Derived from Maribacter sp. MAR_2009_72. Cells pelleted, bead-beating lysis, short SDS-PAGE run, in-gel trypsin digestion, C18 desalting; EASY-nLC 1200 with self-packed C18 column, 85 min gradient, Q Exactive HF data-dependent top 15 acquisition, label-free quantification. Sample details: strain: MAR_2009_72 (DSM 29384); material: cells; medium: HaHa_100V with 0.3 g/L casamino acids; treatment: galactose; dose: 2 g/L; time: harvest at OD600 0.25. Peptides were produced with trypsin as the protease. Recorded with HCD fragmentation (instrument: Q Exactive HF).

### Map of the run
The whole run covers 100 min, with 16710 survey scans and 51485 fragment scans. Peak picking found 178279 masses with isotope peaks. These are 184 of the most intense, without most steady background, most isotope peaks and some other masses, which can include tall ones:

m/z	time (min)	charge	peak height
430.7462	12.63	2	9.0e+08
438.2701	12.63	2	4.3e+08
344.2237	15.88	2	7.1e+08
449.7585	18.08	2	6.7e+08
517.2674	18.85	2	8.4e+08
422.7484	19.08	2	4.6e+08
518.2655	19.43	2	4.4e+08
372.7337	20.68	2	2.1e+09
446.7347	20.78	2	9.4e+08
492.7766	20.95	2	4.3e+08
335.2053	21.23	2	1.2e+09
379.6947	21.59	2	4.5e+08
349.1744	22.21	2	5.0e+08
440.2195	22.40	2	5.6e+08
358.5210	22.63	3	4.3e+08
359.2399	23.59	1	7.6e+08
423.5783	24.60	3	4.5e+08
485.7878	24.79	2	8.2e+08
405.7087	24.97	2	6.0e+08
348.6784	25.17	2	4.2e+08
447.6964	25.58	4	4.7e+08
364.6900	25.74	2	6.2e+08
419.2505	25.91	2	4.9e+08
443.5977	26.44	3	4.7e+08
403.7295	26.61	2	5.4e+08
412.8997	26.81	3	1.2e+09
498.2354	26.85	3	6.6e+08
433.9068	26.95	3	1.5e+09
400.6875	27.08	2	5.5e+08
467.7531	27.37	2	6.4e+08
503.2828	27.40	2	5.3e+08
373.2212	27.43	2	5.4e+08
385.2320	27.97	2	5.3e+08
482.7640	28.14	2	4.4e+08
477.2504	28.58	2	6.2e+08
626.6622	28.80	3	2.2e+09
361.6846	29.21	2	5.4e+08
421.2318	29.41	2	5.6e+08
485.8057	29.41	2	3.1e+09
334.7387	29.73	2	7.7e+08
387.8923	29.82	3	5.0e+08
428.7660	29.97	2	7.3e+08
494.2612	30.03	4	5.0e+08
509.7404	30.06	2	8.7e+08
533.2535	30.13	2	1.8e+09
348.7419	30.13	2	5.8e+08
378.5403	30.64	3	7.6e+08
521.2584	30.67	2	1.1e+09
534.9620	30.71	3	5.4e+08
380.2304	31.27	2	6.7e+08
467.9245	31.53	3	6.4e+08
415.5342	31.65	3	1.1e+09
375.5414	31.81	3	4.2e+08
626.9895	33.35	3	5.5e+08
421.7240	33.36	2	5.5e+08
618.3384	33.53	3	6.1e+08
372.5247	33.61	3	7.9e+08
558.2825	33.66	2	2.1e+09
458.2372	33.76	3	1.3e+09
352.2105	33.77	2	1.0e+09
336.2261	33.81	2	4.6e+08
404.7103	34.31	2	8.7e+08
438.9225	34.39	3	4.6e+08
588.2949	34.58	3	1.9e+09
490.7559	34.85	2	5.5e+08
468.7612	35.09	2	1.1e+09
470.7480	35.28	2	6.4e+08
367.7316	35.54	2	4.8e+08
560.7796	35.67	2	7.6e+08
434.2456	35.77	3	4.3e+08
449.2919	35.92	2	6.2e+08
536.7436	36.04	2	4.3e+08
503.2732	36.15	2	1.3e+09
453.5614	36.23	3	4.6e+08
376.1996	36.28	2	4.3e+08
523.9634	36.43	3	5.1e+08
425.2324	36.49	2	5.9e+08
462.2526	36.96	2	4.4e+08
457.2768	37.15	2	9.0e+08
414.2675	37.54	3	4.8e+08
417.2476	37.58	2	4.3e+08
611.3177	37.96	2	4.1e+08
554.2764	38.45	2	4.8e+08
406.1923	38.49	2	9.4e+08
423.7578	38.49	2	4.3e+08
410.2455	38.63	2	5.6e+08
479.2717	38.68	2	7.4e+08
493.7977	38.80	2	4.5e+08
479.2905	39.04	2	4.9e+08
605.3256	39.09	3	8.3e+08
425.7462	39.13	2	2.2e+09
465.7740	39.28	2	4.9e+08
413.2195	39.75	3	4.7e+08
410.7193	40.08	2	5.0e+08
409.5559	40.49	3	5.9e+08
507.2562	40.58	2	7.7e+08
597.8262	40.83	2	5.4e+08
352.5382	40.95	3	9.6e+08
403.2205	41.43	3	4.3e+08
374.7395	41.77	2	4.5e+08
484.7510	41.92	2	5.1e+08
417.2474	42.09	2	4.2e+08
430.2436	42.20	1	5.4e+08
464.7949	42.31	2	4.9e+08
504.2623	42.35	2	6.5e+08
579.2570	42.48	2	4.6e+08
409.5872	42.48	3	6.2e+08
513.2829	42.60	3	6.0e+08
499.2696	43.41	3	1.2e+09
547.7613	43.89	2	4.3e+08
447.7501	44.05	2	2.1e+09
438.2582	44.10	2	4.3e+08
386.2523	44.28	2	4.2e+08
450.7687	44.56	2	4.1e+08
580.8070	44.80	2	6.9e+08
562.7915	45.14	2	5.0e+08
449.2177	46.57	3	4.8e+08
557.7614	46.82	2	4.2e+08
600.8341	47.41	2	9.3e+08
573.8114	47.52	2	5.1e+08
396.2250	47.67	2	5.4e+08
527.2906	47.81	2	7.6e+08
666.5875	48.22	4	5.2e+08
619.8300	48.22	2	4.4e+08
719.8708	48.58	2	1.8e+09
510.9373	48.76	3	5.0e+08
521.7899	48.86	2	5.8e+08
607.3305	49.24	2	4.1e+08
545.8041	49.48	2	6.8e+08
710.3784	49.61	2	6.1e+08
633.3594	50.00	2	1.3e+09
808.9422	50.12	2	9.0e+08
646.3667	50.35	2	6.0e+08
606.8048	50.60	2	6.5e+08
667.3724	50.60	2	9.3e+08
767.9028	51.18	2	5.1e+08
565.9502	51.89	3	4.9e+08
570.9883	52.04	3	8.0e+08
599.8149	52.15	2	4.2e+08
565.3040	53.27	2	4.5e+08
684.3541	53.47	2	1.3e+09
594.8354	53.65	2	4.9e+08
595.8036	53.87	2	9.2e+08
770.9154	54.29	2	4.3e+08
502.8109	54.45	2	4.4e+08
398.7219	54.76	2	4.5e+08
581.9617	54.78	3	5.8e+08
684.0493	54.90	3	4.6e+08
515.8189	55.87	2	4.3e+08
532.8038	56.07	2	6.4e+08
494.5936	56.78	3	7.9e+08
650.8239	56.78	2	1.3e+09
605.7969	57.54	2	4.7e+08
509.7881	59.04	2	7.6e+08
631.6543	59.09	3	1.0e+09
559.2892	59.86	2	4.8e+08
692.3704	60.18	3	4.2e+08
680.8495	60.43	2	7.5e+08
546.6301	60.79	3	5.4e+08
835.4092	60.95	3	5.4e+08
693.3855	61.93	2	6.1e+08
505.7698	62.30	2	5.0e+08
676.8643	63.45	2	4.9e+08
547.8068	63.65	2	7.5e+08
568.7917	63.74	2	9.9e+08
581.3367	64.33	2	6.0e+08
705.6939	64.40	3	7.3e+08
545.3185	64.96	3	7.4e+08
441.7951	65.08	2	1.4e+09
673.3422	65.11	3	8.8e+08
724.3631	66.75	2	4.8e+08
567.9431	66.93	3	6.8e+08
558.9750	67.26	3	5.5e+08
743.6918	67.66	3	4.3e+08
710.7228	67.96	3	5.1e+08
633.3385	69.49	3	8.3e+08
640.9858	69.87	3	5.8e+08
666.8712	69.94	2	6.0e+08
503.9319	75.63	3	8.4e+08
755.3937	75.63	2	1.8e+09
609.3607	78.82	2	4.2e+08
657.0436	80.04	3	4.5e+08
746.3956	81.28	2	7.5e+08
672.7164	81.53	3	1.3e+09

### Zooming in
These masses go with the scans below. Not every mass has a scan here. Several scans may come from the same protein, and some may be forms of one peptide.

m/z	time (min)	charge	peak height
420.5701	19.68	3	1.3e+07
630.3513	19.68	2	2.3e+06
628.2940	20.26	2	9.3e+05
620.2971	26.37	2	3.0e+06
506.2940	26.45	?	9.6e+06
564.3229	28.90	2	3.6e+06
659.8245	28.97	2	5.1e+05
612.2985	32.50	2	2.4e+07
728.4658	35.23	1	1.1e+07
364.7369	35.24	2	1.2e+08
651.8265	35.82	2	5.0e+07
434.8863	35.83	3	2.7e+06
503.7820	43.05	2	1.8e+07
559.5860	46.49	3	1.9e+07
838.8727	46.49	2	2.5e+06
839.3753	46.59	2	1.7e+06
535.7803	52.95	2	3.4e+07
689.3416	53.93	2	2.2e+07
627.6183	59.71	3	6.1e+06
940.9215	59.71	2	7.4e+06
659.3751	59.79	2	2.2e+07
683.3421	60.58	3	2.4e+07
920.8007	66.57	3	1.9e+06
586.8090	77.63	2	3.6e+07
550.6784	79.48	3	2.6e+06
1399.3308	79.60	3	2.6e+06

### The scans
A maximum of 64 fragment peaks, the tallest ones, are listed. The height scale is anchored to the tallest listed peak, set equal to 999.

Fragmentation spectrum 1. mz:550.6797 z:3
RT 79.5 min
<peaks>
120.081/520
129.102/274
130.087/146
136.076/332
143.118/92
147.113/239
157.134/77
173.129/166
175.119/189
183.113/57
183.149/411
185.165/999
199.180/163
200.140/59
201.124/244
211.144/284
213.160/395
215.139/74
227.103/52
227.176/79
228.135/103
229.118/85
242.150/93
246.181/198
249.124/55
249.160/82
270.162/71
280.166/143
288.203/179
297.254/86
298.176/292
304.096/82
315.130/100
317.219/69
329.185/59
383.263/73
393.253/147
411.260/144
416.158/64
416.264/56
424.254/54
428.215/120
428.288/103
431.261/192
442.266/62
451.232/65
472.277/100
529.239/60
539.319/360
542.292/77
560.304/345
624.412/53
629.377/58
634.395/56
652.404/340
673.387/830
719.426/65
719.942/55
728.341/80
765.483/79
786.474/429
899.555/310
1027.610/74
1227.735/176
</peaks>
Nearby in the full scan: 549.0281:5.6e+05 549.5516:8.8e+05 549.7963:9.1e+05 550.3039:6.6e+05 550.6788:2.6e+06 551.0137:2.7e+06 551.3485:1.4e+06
Putative peptide: IVPLSLQLLLENAVK (0.99)
Source protein: Histidine kinase (SAMN05192540_3527, A0A1H4TP13, Maribacter dokdonensis)
Ions assigned: y1-18 (129.102) | y1-17 (130.087) | y1 (147.113) | int(LS-28) (173.129) | int(LS-18) (183.113) | int(PL-28) (183.149) | a2 (185.165) | int(LL-28) (199.180) | int(LS) (201.124) | int(PL) (211.144) | b2 (213.160) | int(LL) (227.176) | int(LQ) (242.150) | y2 (246.181) | int(PLS-18) (280.166) | int(PLS) (298.176) | int(ENA) (315.130) | y3 (317.219) | int(SLQ) (329.185) | int(PLSL) (411.260) | int(LENA) (428.215) | y4 (431.261) | int(LSLQ) (442.266) | int(PLSLQ) (539.319) | y5-18 (542.292) | y5 (560.304) | int(PLSLQL) (652.404) | y6 (673.387) | y7 (786.474) | y8 (899.555) | y9 (1027.610) | y11 (1227.735)

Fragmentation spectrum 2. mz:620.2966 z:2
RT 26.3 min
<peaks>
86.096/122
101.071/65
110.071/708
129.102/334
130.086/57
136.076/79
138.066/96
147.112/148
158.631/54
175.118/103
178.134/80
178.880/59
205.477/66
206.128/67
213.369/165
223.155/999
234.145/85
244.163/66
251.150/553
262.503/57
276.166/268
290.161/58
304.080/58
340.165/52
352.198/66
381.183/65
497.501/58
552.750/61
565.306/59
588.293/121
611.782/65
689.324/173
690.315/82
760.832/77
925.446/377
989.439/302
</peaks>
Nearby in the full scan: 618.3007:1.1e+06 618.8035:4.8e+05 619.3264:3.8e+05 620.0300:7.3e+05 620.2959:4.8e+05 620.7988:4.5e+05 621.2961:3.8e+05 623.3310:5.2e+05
Putative peptide: HITVNYMM[Oxidation]SK (0.70) or HITVNYM[Oxidation]MSK (0.30)
The site of the modification is ambiguous.
Source protein: Tyrosine--tRNA ligase (tyrS, A0ABY0V003, Maribacter dokdonensis)
Ions assigned (top candidate): imm. L/I (86.096) | imm. H (110.071) | y1-18 (129.102) | y1-17 (130.086) | imm. Y (136.076) | y1 (147.112) | a2 (223.155) | y2 (234.145) | b2 (251.150) | b3 (352.198) | y3 (381.183) | b5 (565.306) | p-64^2 (588.293) | p-17^2 (611.782) | y8-64 (925.446) | y8 (989.439)

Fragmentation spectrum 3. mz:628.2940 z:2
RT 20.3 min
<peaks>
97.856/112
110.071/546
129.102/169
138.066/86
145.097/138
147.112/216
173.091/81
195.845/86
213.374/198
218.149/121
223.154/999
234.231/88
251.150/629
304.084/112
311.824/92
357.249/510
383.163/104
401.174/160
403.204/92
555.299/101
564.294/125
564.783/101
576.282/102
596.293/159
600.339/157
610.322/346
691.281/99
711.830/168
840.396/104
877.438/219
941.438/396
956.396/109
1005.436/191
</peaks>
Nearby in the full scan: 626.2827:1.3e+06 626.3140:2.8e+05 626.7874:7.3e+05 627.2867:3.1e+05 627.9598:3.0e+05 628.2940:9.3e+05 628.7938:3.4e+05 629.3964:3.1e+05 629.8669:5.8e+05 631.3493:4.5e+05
Putative peptide: HITVNYM[Oxidation]M[Oxidation]SK (0.90)
Source protein: Tyrosine--tRNA ligase (tyrS, A0ABY0V003, Maribacter dokdonensis)
Ions assigned: imm. H (110.071) | y1-18 (129.102) | y1 (147.112) | a2 (223.154) | b2 (251.150) | p-64^2 (596.293) | y5 (691.281) | y7-64 (840.396) | y8-64 (941.438) | y8 (1005.436)

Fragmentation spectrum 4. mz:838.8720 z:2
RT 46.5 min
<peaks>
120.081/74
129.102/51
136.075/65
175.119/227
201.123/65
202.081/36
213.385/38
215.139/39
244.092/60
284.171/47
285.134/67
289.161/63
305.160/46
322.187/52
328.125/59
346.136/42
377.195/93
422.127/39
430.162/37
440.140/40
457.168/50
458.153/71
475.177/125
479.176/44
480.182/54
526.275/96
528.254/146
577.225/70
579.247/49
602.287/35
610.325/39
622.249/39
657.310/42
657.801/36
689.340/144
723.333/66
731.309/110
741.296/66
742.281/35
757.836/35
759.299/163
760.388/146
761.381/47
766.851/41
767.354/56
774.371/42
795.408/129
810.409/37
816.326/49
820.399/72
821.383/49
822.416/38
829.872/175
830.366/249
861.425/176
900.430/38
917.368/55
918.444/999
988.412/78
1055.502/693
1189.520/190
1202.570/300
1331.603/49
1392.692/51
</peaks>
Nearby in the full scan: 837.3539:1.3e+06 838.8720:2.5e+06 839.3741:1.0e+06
Putative peptide: SGSNEFHGTAYGFFR (0.90)
Ions assigned: imm. F (120.081) | imm. Y (136.075) | y1 (175.119) | int(SN) (202.081) | int(NE) (244.092) | int(FH) (285.134) | y2-17 (305.160) | y2 (322.187) | b4-18 (328.125) | b4 (346.136) | b5-18 (457.168) | b5-17 (458.153) | b5 (475.177) | y4 (526.275) | y9^2 (528.254) | b6 (622.249) | y11-18^2 (657.310) | y11-17^2 (657.801) | y5 (689.340) | y12^2 (723.333) | a7 (731.309) | b7-18 (741.296) | b7-17 (742.281) | y13-18^2 (757.836) | b7 (759.299) | y13^2 (766.851) | y13^2 iso1 (767.354) | b8 (816.326) | p-18^2 (829.872) | p-17^2 (830.366) | y7 (861.425) | y8-18 (900.430) | b9 (917.368) | y8 (918.444) | b10 (988.412) | y9 (1055.502) | y10 (1202.570) | y11 (1331.603)

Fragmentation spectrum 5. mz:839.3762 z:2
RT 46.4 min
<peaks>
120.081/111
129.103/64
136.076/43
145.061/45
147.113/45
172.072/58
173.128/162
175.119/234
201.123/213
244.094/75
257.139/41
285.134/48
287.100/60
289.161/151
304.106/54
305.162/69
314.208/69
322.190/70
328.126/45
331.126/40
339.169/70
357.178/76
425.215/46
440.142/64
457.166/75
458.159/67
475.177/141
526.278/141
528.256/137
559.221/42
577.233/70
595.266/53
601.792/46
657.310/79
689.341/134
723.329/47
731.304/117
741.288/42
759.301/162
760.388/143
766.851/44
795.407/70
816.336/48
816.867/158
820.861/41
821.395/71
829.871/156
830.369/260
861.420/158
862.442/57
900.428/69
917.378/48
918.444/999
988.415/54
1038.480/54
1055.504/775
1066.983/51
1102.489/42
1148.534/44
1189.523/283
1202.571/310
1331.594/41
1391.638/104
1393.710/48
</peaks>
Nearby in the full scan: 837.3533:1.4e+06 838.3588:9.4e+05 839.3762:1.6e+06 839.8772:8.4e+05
Putative peptide: SGSNEFHGTAYGFFR with an M+1 precursor (0.99)
Ions assigned: imm. F (120.081) | imm. Y (136.076) | b2 (145.061) | y1 (175.119) | int(NE) (244.094) | int(FH-28) (257.139) | int(FH) (285.134) | y2-17 (305.162) | y2 (322.190) | b4-18 (328.126) | int(SNE) (331.126) | b5-18 (457.166) | b5-17 (458.159) | b5 (475.177) | y4 (526.278) | y9^2 (528.256) | y10^2 (601.792) | y11-18^2 (657.310) | y5 (689.341) | y12^2 (723.329) | b7-18 (741.288) | b7 (759.301) | y6 (760.388) | y13^2 (766.851) | b8 (816.336) | p-18^2 (829.871) | p-17^2 (830.369) | y7 (861.420) | y8-18 (900.428) | b9 (917.378) | y8 (918.444) | b10 (988.415) | y9-17 (1038.480) | y9 (1055.504) | y10 (1202.571) | y11 (1331.594)

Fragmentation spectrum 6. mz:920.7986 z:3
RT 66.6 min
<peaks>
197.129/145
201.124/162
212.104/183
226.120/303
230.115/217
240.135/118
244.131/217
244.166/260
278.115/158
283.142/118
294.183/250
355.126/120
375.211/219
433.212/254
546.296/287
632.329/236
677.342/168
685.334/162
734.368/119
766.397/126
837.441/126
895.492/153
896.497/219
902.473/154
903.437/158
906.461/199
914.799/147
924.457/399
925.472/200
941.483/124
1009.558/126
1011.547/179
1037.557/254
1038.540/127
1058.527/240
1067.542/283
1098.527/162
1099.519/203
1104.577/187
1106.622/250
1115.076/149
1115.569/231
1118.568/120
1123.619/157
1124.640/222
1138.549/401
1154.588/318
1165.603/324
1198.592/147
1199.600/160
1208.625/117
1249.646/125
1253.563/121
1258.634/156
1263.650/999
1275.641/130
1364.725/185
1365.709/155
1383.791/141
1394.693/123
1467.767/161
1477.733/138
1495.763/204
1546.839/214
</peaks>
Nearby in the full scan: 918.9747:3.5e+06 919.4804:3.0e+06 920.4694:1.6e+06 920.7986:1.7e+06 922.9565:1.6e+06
Putative peptide: DKTSVISFNIEHIHPYDMGSILDK with an M+1 precursor (0.55) or something else (0.45)
Ions assigned: b2-18 (226.120) | b2 (244.131) | b12-18^2 (677.342) | p-17^3 (914.799) | b16^2 (941.483) | y18^2 (1058.527) | y19^2 (1115.076) | y19^2 iso1 (1115.569) | y10 (1138.549) | y21-17^2 (1199.600) | b22^2 (1249.646) | y22^2 (1258.634) | b13-17 (1467.767)

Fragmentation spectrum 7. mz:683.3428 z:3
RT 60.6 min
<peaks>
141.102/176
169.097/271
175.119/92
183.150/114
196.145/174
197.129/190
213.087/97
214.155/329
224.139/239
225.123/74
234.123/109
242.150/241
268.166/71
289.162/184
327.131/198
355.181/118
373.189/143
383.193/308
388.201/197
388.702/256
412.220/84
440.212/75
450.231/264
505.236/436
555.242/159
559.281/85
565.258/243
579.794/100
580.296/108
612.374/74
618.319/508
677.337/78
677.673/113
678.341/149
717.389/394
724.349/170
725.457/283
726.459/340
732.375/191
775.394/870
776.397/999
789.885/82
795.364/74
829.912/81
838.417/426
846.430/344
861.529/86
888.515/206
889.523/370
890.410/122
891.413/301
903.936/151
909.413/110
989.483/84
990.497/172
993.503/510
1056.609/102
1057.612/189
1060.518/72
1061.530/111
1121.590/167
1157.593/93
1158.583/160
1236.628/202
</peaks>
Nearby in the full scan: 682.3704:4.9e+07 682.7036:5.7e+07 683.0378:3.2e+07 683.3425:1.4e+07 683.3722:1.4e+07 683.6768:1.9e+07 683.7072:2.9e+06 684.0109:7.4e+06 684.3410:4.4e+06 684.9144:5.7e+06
Putative peptide: QLMPDNIDKFEVLSENR (0.99)
Ions assigned: y1 (175.119) | a2 (214.155) | b2-18 (224.139) | b2-17 (225.123) | b2 (242.150) | y2 (289.162) | int(PDN) (327.131) | b3-18 (355.181) | b3 (373.189) | int(PDNI) (440.212) | y4 (505.236) | int(PDNID) (555.242) | y14^3 (559.281) | y5 (618.319) | p-18^3 (677.337) | p-17^3 (677.673) | y6 (717.389) | y12^2 (732.375) | y13^2 (789.885) | b7-17 (795.364) | y14-17^2 (829.912) | y14^2 (838.417) | y7 (846.430) | y15^2 (903.936) | b8-18 (909.413) | y8 (993.503) | y9 (1121.590) | y10 (1236.628)
Probable co-eluting peptide: KIAELGIYPAVDPLDSTSR/3 at m/z 682.37, with y4 (450.231) | y5 (565.258) | b6 (612.374) | y6 (678.341) | b7 (725.457) | y7 (775.394) | b8 (888.515) | y9 (989.483) | b10 (1056.609)

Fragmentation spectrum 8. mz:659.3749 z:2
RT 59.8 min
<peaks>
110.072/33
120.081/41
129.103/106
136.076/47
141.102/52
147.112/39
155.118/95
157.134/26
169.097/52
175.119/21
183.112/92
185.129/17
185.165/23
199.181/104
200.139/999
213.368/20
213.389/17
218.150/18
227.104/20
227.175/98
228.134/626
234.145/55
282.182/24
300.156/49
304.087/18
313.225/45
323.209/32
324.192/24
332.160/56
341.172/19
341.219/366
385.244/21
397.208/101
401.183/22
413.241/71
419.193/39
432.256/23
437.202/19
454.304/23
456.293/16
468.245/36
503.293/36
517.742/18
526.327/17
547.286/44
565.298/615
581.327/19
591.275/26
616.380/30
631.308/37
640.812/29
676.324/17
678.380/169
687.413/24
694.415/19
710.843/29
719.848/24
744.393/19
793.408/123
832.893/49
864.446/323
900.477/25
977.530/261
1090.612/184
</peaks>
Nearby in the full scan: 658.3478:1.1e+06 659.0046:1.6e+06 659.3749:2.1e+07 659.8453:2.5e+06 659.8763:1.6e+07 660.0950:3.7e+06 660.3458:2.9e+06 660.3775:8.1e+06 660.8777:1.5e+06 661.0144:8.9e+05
Putative peptide: NILLADIPAYSK (0.98)
Ions assigned: y1-18 (129.103) | imm. Y (136.076) | int(PA-28) (141.102) | y1 (147.112) | int(LA-28) (157.134) | int(PA) (169.097) | int(LA) (185.129) | int(IL-28) (199.181) | a2 (200.139) | int(IL) (227.175) | b2 (228.134) | y2 (234.145) | int(IPA) (282.182) | int(LAD) (300.156) | a3 (313.225) | b3-18 (323.209) | b3-17 (324.192) | int(PAY) (332.160) | b3 (341.219) | y3 (397.208) | int(LLAD) (413.241) | int(PAYS) (419.193) | b4 (454.304) | y4 (468.245) | y5-18 (547.286) | y5 (565.298) | y6 (678.380) | y7 (793.408) | y8 (864.446) | y9 (977.530) | y10 (1090.612)
Probable co-eluting peptide: RADGNPNTHAFVASPEITAAIAISGR/4 at m/z 659.84, with y1 (175.119) | y4 (432.256) | y5 (503.293) | y6 (616.380) | y7 (687.413)

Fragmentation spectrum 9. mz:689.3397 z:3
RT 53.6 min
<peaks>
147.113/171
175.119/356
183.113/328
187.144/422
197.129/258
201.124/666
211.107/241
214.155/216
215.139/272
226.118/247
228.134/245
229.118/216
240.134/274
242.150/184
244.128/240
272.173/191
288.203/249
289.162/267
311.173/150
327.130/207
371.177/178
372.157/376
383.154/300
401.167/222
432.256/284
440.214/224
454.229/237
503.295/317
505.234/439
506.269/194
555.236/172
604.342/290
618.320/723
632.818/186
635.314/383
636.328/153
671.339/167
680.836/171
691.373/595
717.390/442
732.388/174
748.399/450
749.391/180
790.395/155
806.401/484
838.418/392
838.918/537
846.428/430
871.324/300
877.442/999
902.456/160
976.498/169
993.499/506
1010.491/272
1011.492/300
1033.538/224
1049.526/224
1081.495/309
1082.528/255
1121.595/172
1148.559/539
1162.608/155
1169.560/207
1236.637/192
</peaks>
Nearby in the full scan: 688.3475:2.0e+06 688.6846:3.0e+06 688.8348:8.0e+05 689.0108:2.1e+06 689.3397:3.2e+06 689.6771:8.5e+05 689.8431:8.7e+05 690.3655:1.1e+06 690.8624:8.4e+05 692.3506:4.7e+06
Putative peptide: QLM[Oxidation]PDNIDKFEVLSENR with an M+2 precursor (0.95)
Ions assigned: y1 (175.119) | a2 (214.155) | b2 (242.150) | y2 (289.162) | int(PDN) (327.130) | b3-18 (371.177) | b3-17 (372.157) | int(PDNI) (440.214) | y4 (505.234) | y5 (618.320) | y6 (717.390) | y14^2 (838.418) | y14^2 iso1 (838.918) | y7 (846.428) | y8 (993.499) | y9 (1121.595)

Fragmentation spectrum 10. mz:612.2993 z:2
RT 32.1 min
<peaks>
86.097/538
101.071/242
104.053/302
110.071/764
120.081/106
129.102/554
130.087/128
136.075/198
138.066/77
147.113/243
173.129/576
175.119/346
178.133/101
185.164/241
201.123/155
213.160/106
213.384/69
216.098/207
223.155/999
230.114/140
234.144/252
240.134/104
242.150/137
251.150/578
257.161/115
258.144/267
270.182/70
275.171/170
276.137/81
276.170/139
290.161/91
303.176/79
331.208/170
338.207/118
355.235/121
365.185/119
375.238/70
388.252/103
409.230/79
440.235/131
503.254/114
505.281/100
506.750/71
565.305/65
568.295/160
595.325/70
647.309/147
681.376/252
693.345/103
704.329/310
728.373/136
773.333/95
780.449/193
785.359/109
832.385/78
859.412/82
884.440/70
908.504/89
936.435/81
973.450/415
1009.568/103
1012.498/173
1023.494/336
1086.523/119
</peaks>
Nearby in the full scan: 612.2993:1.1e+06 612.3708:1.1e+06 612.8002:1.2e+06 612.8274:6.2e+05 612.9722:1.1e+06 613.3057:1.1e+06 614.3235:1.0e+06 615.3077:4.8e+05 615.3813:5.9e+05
Compared with scan 3, this peptide measures about 31.99 Da lighter. The peaks in common include scan 3's b2 and y1. Shifted by that mass: that scan's y8 to 973.450.
Putative peptide: HITVNYMMSK (0.98)
Source protein: Tyrosine--tRNA ligase (tyrS, A0ABY0V003, Maribacter dokdonensis)
Ions assigned: imm. L/I (86.097) | imm. M (104.053) | imm. H (110.071) | y1-18 (129.102) | y1-17 (130.087) | imm. Y (136.075) | y1 (147.113) | int(TV-28) (173.129) | int(TV) (201.123) | a2 (223.155) | y2 (234.144) | b2 (251.150) | y3 (365.185) | b5 (565.305) | b6 (728.373) | y6 (773.333) | b7 (859.412) | y8 (973.450) | y9 (1086.523)

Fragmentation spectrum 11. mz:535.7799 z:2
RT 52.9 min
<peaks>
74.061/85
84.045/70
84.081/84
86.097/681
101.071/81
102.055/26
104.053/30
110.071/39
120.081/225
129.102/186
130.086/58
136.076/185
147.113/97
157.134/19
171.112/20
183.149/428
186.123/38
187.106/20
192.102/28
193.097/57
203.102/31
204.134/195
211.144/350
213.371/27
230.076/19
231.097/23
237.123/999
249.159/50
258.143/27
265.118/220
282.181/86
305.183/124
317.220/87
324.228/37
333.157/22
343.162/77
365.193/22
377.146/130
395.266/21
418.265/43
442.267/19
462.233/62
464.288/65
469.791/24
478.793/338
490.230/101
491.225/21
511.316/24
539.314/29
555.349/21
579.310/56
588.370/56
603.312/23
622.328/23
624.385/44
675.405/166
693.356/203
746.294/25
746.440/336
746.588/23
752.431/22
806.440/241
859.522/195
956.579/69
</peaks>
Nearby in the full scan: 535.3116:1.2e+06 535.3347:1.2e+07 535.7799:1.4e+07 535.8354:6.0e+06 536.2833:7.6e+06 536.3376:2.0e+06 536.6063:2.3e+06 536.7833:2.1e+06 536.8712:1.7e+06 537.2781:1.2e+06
Putative peptide: TYINDFIGK (0.99)
Ions assigned: a1 (74.061) | imm. K-17 (84.081) | imm. L/I (86.097) | imm. F (120.081) | y1-18 (129.102) | y1-17 (130.086) | imm. Y (136.076) | y1 (147.113) | int(IG) (171.112) | y2-18 (186.123) | y2-17 (187.106) | y2 (204.134) | int(ND) (230.076) | a2 (237.123) | b2 (265.118) | y3 (317.220) | int(IND) (343.162) | int(NDF) (377.146) | y4 (464.288) | int(INDF) (490.230) | y5 (579.310) | y6 (693.356) | y7 (806.440)

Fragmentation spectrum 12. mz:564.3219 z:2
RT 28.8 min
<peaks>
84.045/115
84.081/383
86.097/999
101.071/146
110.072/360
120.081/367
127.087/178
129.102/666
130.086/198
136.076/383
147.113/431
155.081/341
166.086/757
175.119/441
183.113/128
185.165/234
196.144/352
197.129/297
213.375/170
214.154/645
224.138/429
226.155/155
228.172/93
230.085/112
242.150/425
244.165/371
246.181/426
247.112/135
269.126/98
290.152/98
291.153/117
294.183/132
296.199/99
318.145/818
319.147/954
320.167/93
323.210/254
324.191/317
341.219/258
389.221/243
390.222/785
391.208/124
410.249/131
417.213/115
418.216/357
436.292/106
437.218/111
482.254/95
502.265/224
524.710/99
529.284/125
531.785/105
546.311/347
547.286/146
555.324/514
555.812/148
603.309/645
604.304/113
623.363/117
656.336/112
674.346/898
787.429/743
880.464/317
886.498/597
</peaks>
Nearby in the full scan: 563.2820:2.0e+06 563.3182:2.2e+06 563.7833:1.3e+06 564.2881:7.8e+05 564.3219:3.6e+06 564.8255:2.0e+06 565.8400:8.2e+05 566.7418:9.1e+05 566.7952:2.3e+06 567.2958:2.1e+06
Putative peptide: QLVLATGSNPK (0.90)
Ions assigned: imm. Q-17 (84.045) | imm. K-17 (84.081) | imm. L/I (86.097) | a1 (101.071) | y1-18 (129.102) | y1-17 (130.086) | y1 (147.113) | a2 (214.154) | b2-18 (224.138) | y2-18 (226.155) | b2 (242.150) | y2 (244.165) | b3-18 (323.210) | b3-17 (324.191) | b3 (341.219) | b4-18 (436.292) | y5 (502.265) | p-18^2 (555.324) | p-17^2 (555.812) | y6 (603.309) | y7-18 (656.336) | y7 (674.346) | y8 (787.429) | y9 (886.498)

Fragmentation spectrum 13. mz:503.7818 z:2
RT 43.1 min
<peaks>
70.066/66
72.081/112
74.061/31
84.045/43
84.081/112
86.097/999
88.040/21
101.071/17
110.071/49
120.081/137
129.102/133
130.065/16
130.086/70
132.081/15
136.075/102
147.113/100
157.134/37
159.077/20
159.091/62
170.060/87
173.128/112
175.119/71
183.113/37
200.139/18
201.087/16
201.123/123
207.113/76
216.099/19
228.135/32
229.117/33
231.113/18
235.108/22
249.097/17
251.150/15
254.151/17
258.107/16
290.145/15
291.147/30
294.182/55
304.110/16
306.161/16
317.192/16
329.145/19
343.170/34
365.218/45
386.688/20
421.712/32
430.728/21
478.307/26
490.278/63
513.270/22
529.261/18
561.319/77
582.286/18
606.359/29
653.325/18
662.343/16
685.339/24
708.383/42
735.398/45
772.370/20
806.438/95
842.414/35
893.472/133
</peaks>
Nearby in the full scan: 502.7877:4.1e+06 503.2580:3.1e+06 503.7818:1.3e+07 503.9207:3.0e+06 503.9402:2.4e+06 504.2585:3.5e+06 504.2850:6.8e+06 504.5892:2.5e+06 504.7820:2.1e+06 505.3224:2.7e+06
Putative peptide: ISAEQLAFK (0.99)
Ions assigned: imm. E-18 (84.045) | imm. K-17 (84.081) | imm. L/I (86.097) | imm. Q (101.071) | imm. F (120.081) | y1-18 (129.102) | y1-17 (130.086) | y1 (147.113) | int(SA) (159.077) | a2 (173.128) | b2-18 (183.113) | int(AE) (201.087) | b2 (201.123) | b3-18 (254.151) | int(EQ) (258.107) | y2 (294.182) | int(AEQ) (329.145) | y3 (365.218) | y4 (478.307) | b5 (529.261) | y5 (606.359) | y6 (735.398) | y7 (806.438) | y8 (893.472)

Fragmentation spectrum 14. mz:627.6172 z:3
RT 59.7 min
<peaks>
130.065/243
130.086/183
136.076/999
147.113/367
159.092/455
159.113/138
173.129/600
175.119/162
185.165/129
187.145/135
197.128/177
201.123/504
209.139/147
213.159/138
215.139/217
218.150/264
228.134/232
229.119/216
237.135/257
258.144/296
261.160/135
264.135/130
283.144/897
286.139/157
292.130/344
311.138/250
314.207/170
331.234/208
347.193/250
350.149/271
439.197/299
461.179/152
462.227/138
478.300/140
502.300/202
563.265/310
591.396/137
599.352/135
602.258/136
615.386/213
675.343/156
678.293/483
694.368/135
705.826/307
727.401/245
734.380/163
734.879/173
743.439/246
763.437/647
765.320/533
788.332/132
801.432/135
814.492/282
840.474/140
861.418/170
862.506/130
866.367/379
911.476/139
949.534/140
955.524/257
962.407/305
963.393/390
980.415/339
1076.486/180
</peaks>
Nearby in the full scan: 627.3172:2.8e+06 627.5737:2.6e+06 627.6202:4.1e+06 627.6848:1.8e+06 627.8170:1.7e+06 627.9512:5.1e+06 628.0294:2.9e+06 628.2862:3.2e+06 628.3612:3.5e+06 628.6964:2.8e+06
Putative peptide: FYQYWLNTSDTDAEK (0.99)
Source protein: a variant or close relative of Tyrosine--tRNA ligase (tyrS, A0ABY0V003, Maribacter dokdonensis)
Ions assigned: y1-17 (130.086) | imm. Y (136.076) | y1 (147.113) | imm. W (159.092) | int(LN) (228.134) | y2-18 (258.144) | int(YQ-28) (264.135) | a2 (283.144) | int(YQ) (292.130) | b2 (311.138) | y3 (347.193) | int(YW) (350.149) | b3 (439.197) | y4 (462.227) | y5 (563.265) | b4 (602.258) | y6 (678.293) | y7 (765.320) | b5 (788.332) | y8 (866.367) | y9-18 (962.407) | y9-17 (963.393) | y9 (980.415) | y10-17 (1076.486)

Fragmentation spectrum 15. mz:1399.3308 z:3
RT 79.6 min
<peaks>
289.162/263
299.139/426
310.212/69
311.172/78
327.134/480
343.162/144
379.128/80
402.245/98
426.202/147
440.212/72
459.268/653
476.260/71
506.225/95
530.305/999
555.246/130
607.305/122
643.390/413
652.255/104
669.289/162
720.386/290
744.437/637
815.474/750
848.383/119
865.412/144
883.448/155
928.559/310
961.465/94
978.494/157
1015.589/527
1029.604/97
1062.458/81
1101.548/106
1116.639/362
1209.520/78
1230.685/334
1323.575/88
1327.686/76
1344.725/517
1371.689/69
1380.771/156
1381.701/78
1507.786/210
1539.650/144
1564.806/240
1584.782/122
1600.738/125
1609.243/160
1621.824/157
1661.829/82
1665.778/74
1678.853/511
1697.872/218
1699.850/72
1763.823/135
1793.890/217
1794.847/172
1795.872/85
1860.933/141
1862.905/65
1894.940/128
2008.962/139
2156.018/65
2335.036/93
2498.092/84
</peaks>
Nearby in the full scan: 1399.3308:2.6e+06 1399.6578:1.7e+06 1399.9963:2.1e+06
Putative peptide: none found

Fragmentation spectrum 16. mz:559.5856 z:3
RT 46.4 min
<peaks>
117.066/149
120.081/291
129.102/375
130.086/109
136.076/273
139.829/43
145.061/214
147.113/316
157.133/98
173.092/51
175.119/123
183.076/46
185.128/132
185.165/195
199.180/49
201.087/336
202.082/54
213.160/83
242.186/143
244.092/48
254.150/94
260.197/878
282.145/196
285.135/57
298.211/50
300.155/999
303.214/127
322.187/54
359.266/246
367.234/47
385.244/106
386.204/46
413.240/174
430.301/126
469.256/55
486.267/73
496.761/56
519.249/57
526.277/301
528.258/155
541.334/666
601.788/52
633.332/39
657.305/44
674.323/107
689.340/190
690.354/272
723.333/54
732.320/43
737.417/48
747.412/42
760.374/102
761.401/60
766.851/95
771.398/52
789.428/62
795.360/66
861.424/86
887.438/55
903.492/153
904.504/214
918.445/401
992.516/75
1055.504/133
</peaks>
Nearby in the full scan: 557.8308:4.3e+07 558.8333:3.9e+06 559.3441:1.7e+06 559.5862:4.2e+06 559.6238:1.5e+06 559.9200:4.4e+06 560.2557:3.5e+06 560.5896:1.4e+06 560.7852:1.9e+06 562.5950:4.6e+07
The same neutral mass as scan 4, at another charge and at about the same time. Shared peaks include scan 4's y4, y5, y7, y8, y9, y9^2, y12^2 and y13^2.
Putative peptide: SGSNEFHGTAYGFFR (0.99)
Ions assigned: a2 (117.066) | imm. F (120.081) | imm. Y (136.076) | b2 (145.061) | y1 (175.119) | y2 (322.187) | y3 (469.256) | y9-18^2 (519.249) | y4 (526.277) | y9^2 (528.258) | y10^2 (601.788) | y11-18^2 (657.305) | y5 (689.340) | y12^2 (723.333) | y6 (760.374) | y13^2 (766.851) | y14^2 (795.360) | y7 (861.424) | y8 (918.445) | y9 (1055.504)

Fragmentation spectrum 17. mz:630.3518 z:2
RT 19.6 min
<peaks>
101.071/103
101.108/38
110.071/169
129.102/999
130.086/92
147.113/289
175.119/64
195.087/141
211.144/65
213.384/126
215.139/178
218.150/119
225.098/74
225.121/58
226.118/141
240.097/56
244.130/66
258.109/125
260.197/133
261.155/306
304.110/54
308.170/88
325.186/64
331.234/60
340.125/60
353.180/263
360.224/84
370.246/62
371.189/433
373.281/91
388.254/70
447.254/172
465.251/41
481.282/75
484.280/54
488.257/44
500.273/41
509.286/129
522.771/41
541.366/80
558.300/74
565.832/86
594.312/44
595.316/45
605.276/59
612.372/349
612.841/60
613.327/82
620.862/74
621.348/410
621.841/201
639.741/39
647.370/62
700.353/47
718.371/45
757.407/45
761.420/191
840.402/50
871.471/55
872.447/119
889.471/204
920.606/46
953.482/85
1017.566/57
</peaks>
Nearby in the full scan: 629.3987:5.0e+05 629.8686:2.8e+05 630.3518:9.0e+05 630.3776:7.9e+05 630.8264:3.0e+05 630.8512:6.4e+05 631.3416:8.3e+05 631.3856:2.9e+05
Putative peptide: ELKQNSISVNK (0.99)
Source protein: Tyrosine--tRNA ligase (tyrS, A0ABY0V003, Maribacter dokdonensis)
Ions assigned: imm. Q (101.071) | imm. K (101.108) | y1-18 (129.102) | y1-17 (130.086) | y1 (147.113) | a2 (215.139) | b2-18 (225.121) | y2-17 (244.130) | y2 (261.155) | y3 (360.224) | int(LKQ) (370.246) | y4 (447.254) | b4-18 (481.282) | b9^2 (500.273) | y9^2 (509.286) | y10^2 (565.832) | b5-18 (595.316) | b5 (613.327) | p-18^2 (621.348) | p-17^2 (621.841) | y6 (647.370) | b6 (700.353) | y7 (761.420) | y8-18 (871.471) | y8-17 (872.447) | y8 (889.471) | y9 (1017.566)
Probable co-eluting peptide: HSDHKIPIIAK/2 at m/z 629.87, with y2 (218.150) | b2 (225.098) | y3 (331.234) | b3 (340.125) | y5 (541.366) | b5 (605.276)

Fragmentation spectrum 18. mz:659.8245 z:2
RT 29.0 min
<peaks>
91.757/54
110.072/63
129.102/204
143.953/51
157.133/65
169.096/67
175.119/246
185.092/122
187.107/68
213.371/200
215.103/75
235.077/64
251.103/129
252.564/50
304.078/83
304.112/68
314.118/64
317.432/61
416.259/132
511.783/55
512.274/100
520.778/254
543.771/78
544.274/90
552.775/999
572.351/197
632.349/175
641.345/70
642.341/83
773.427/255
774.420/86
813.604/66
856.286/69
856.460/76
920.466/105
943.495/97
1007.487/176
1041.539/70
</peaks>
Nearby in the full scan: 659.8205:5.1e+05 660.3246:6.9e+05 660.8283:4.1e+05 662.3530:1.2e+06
Putative peptide: VDPSM[Oxidation]NSGVQIR (0.99)
Ions assigned: y1 (175.119) | int(PS) (185.092) | a2 (187.107) | b2 (215.103) | int(SM[Oxidation]) (235.077) | y3 (416.259) | y10-64^2 (520.778) | y10-18^2 (543.771) | y10-17^2 (544.274) | y10^2 (552.775) | y5 (572.351) | y7 (773.427) | y8-64 (856.460) | y8 (920.466) | y9-64 (943.495) | y9 (1007.487)

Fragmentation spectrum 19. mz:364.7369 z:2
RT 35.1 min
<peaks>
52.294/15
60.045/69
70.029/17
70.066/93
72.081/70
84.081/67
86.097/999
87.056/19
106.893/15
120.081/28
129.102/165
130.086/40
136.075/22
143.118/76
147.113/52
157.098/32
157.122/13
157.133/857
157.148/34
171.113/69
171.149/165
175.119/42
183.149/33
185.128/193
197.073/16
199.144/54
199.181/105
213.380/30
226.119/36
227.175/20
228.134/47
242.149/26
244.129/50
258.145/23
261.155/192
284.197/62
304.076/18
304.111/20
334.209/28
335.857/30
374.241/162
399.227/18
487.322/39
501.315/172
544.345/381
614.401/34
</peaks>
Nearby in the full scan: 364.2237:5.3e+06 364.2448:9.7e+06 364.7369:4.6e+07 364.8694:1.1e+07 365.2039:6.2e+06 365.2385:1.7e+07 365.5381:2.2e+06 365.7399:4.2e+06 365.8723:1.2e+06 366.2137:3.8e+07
Putative peptide: ALGILNK (0.95)
Ions assigned: imm. K-17 (84.081) | imm. L/I (86.097) | imm. N (87.056) | y1-18 (129.102) | y1-17 (130.086) | int(LG-28) (143.118) | y1 (147.113) | a2 (157.133) | int(LG) (171.113) | b2 (185.128) | int(IL-28) (199.181) | int(IL) (227.175) | int(LN) (228.134) | b3 (242.149) | y2-17 (244.129) | y2 (261.155) | int(LGI) (284.197) | y3 (374.241) | y4 (487.322) | y5 (544.345)

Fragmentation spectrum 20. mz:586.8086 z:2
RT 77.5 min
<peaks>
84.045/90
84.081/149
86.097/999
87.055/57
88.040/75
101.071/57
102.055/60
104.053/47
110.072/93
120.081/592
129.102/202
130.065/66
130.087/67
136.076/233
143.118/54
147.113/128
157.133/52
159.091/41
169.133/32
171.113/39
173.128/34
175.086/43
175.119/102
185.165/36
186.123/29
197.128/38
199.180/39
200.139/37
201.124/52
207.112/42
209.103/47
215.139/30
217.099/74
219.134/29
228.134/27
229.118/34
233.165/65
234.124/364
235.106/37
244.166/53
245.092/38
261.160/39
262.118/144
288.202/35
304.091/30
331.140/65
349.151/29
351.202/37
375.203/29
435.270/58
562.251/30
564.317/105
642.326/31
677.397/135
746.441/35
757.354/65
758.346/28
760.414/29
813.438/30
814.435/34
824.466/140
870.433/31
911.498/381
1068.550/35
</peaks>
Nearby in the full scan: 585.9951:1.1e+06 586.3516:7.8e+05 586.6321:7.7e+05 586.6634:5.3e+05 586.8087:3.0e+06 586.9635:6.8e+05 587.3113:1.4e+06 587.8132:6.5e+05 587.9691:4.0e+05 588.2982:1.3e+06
Putative peptide: NFSFLEFIR (0.99)
Source protein: Tyrosine--tRNA ligase (tyrS, A0ABY0V003, Maribacter dokdonensis)
Ions assigned: imm. E-18 (84.045) | imm. L/I (86.097) | a1 (87.055) | imm. E (102.055) | imm. F (120.081) | y1 (175.119) | int(FS-28) (207.112) | int(FS-18) (217.099) | int(FL-28) (233.165) | a2 (234.124) | int(FS) (235.106) | b2-17 (245.092) | int(FL) (261.160) | b2 (262.118) | y2 (288.202) | b3-18 (331.140) | b3 (349.151) | y3 (435.270) | y4 (564.317) | y5 (677.397) | y6 (824.466) | y7 (911.498)

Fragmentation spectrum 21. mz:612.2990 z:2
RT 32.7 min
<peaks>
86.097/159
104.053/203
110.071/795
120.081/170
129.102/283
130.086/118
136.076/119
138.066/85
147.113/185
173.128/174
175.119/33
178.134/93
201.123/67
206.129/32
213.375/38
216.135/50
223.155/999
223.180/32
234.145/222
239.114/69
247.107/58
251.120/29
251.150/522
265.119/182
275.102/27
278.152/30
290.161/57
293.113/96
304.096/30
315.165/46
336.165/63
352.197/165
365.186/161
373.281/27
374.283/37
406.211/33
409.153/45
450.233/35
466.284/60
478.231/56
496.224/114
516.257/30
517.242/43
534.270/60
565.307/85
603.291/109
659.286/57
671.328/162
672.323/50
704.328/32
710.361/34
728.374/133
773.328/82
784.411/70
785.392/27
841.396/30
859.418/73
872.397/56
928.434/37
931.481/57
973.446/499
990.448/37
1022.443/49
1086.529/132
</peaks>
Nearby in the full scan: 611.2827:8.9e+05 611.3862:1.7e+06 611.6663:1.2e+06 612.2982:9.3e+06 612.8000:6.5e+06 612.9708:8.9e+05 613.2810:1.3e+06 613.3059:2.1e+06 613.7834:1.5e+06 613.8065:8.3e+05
The same precursor as scan 10. The peaks in common include scan 10's b6, b7, y1, y2, y3, y6, y8 and y9.
Putative peptide: HITVNYMMSK (0.99)
Source protein: Tyrosine--tRNA ligase (tyrS, A0ABY0V003, Maribacter dokdonensis)
Ions assigned: imm. L/I (86.097) | imm. M (104.053) | imm. H (110.071) | y1-18 (129.102) | y1-17 (130.086) | imm. Y (136.076) | y1 (147.113) | int(TV-28) (173.128) | int(TV) (201.123) | y2-18 (216.135) | a2 (223.155) | y2 (234.145) | b2 (251.150) | int(TVN) (315.165) | b3 (352.197) | y3 (365.186) | int(NYM) (409.153) | int(TVNY) (478.231) | y4 (496.224) | b5 (565.307) | p-18^2 (603.291) | y5 (659.286) | b6-18 (710.361) | b6 (728.374) | y6 (773.328) | b7-18 (841.396) | b7 (859.418) | y7 (872.397) | y8 (973.446) | b8 (990.448) | y9 (1086.529)

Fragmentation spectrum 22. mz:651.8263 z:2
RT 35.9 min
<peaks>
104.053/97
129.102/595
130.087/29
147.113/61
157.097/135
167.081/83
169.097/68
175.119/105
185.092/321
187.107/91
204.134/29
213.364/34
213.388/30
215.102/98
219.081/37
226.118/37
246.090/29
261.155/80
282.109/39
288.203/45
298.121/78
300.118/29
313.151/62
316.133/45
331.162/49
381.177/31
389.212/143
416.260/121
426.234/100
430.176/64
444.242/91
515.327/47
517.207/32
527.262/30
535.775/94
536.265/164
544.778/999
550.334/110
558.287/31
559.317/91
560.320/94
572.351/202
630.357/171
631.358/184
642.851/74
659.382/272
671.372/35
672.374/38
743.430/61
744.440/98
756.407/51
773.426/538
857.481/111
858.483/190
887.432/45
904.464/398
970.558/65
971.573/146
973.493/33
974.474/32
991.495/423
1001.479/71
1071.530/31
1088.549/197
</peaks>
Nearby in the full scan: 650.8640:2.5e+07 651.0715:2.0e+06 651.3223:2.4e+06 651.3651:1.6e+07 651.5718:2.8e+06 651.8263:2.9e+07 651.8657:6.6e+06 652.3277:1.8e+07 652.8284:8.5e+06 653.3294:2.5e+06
Against scan 18, this peptide measures about 16.00 Da lighter. Shared peaks include scan 18's b2, y1, y3, y5 and y7. Moved by the same mass, divided by the ion's charge: that scan's y8 to 904.464, y9 to 991.495, y10^2 to 544.778.
Putative peptide: VDPSMNSGVQIR (0.99)
Ions assigned: imm. M (104.053) | int(GV-28) (129.102) | int(GV) (157.097) | int(PS-18) (167.081) | y1 (175.119) | int(PS) (185.092) | a2 (187.107) | b2 (215.102) | int(SM) (219.081) | int(MN) (246.090) | int(DPS-18) (282.109) | y2 (288.203) | int(PSM-18) (298.121) | int(DPS) (300.118) | int(PSM) (316.133) | b4-18 (381.177) | y3 (416.260) | int(PSMN) (430.176) | y4 (515.327) | int(PSMNS) (517.207) | y10-18^2 (535.775) | y10-17^2 (536.265) | y10^2 (544.778) | y5 (572.351) | y6 (659.382) | y7 (773.426) | y8-17 (887.432) | y8 (904.464) | y9-18 (973.493) | y9-17 (974.474) | y9 (991.495) | y10-17 (1071.530) | y10 (1088.549)

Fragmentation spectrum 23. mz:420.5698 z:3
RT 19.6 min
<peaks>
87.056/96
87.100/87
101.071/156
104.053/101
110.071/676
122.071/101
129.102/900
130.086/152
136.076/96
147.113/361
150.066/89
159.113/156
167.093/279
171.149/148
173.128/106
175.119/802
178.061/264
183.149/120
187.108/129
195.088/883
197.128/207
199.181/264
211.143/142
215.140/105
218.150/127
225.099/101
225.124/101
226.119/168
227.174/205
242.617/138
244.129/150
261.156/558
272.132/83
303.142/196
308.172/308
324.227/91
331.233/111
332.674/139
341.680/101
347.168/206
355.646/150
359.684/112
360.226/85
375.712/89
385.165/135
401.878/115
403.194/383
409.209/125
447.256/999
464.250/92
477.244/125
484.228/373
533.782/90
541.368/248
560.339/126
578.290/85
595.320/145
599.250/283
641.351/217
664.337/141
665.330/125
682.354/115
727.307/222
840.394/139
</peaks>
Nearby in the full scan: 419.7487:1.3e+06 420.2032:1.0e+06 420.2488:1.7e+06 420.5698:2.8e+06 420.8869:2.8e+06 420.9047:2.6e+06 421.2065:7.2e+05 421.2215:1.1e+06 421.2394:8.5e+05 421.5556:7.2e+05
The same neutral mass as scan 17, at another charge and at about the same time. The peaks in common include that scan's y1, y2, y3 and y4.
Putative peptide: ELKQNSISVNK (0.99)
Source protein: Tyrosine--tRNA ligase (tyrS, A0ABY0V003, Maribacter dokdonensis)
Ions assigned: imm. N (87.056) | imm. Q (101.071) | y1-18 (129.102) | y1-17 (130.086) | y1 (147.113) | a2 (215.140) | b2-18 (225.124) | y2-17 (244.129) | y2 (261.156) | b6-18^2 (341.680) | y3 (360.226) | y4 (447.256) | y5 (560.339) | b5-18 (595.320) | b6-18 (682.354)
Probable co-eluting peptide: GHILLQDHGDR/3 at m/z 420.89, with y1 (175.119) | b2 (195.088) | b3 (308.172) | y3 (347.168) | y4 (484.228) | y5 (599.250) | y6 (727.307) | y7 (840.394)

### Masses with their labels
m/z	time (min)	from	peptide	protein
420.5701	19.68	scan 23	ELKQNSISVNK	tyrS
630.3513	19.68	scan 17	ELKQNSISVNK	tyrS
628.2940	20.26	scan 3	HITVNYM[Oxidation]M[Oxidation]SK	tyrS
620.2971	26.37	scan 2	HITVNYMM[Oxidation]SK (site uncertain)	tyrS
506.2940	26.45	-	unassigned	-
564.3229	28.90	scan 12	QLVLATGSNPK	-
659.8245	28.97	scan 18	VDPSM[Oxidation]NSGVQIR	-
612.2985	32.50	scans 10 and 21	HITVNYMMSK	tyrS
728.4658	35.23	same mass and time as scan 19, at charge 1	ALGILNK	-
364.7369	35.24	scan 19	ALGILNK	-
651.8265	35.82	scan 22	VDPSMNSGVQIR	-
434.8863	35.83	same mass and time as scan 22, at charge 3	VDPSMNSGVQIR	-
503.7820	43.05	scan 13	ISAEQLAFK	-
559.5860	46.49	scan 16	SGSNEFHGTAYGFFR	-
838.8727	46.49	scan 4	SGSNEFHGTAYGFFR	-
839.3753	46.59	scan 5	SGSNEFHGTAYGFFR with an M+1 precursor	-
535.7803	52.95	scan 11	TYINDFIGK	-
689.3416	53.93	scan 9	QLM[Oxidation]PDNIDKFEVLSENR with an M+2 precursor	-
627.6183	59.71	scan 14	FYQYWLNTSDTDAEK	a variant or close relative of tyrS
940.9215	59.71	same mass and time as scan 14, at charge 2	FYQYWLNTSDTDAEK	a variant or close relative of tyrS
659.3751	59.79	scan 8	NILLADIPAYSK	-
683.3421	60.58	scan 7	QLMPDNIDKFEVLSENR	-
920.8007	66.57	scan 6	DKTSVISFNIEHIHPYDMGSILDK with an M+1 precursor (uncertain)	-
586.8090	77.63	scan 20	NFSFLEFIR	tyrS
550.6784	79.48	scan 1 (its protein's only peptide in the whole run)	IVPLSLQLLLENAVK	Histidine kinase (A0A1H4TP13) (rests on one peptide)
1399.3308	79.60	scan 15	unassigned	-

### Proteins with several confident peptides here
- Scans 2, 3, 10, 14, 17, 20, 21 and 23: 4 peptides of Tyrosine--tRNA ligase (tyrS, A0ABY0V003, Maribacter dokdonensis) or of its close relatives.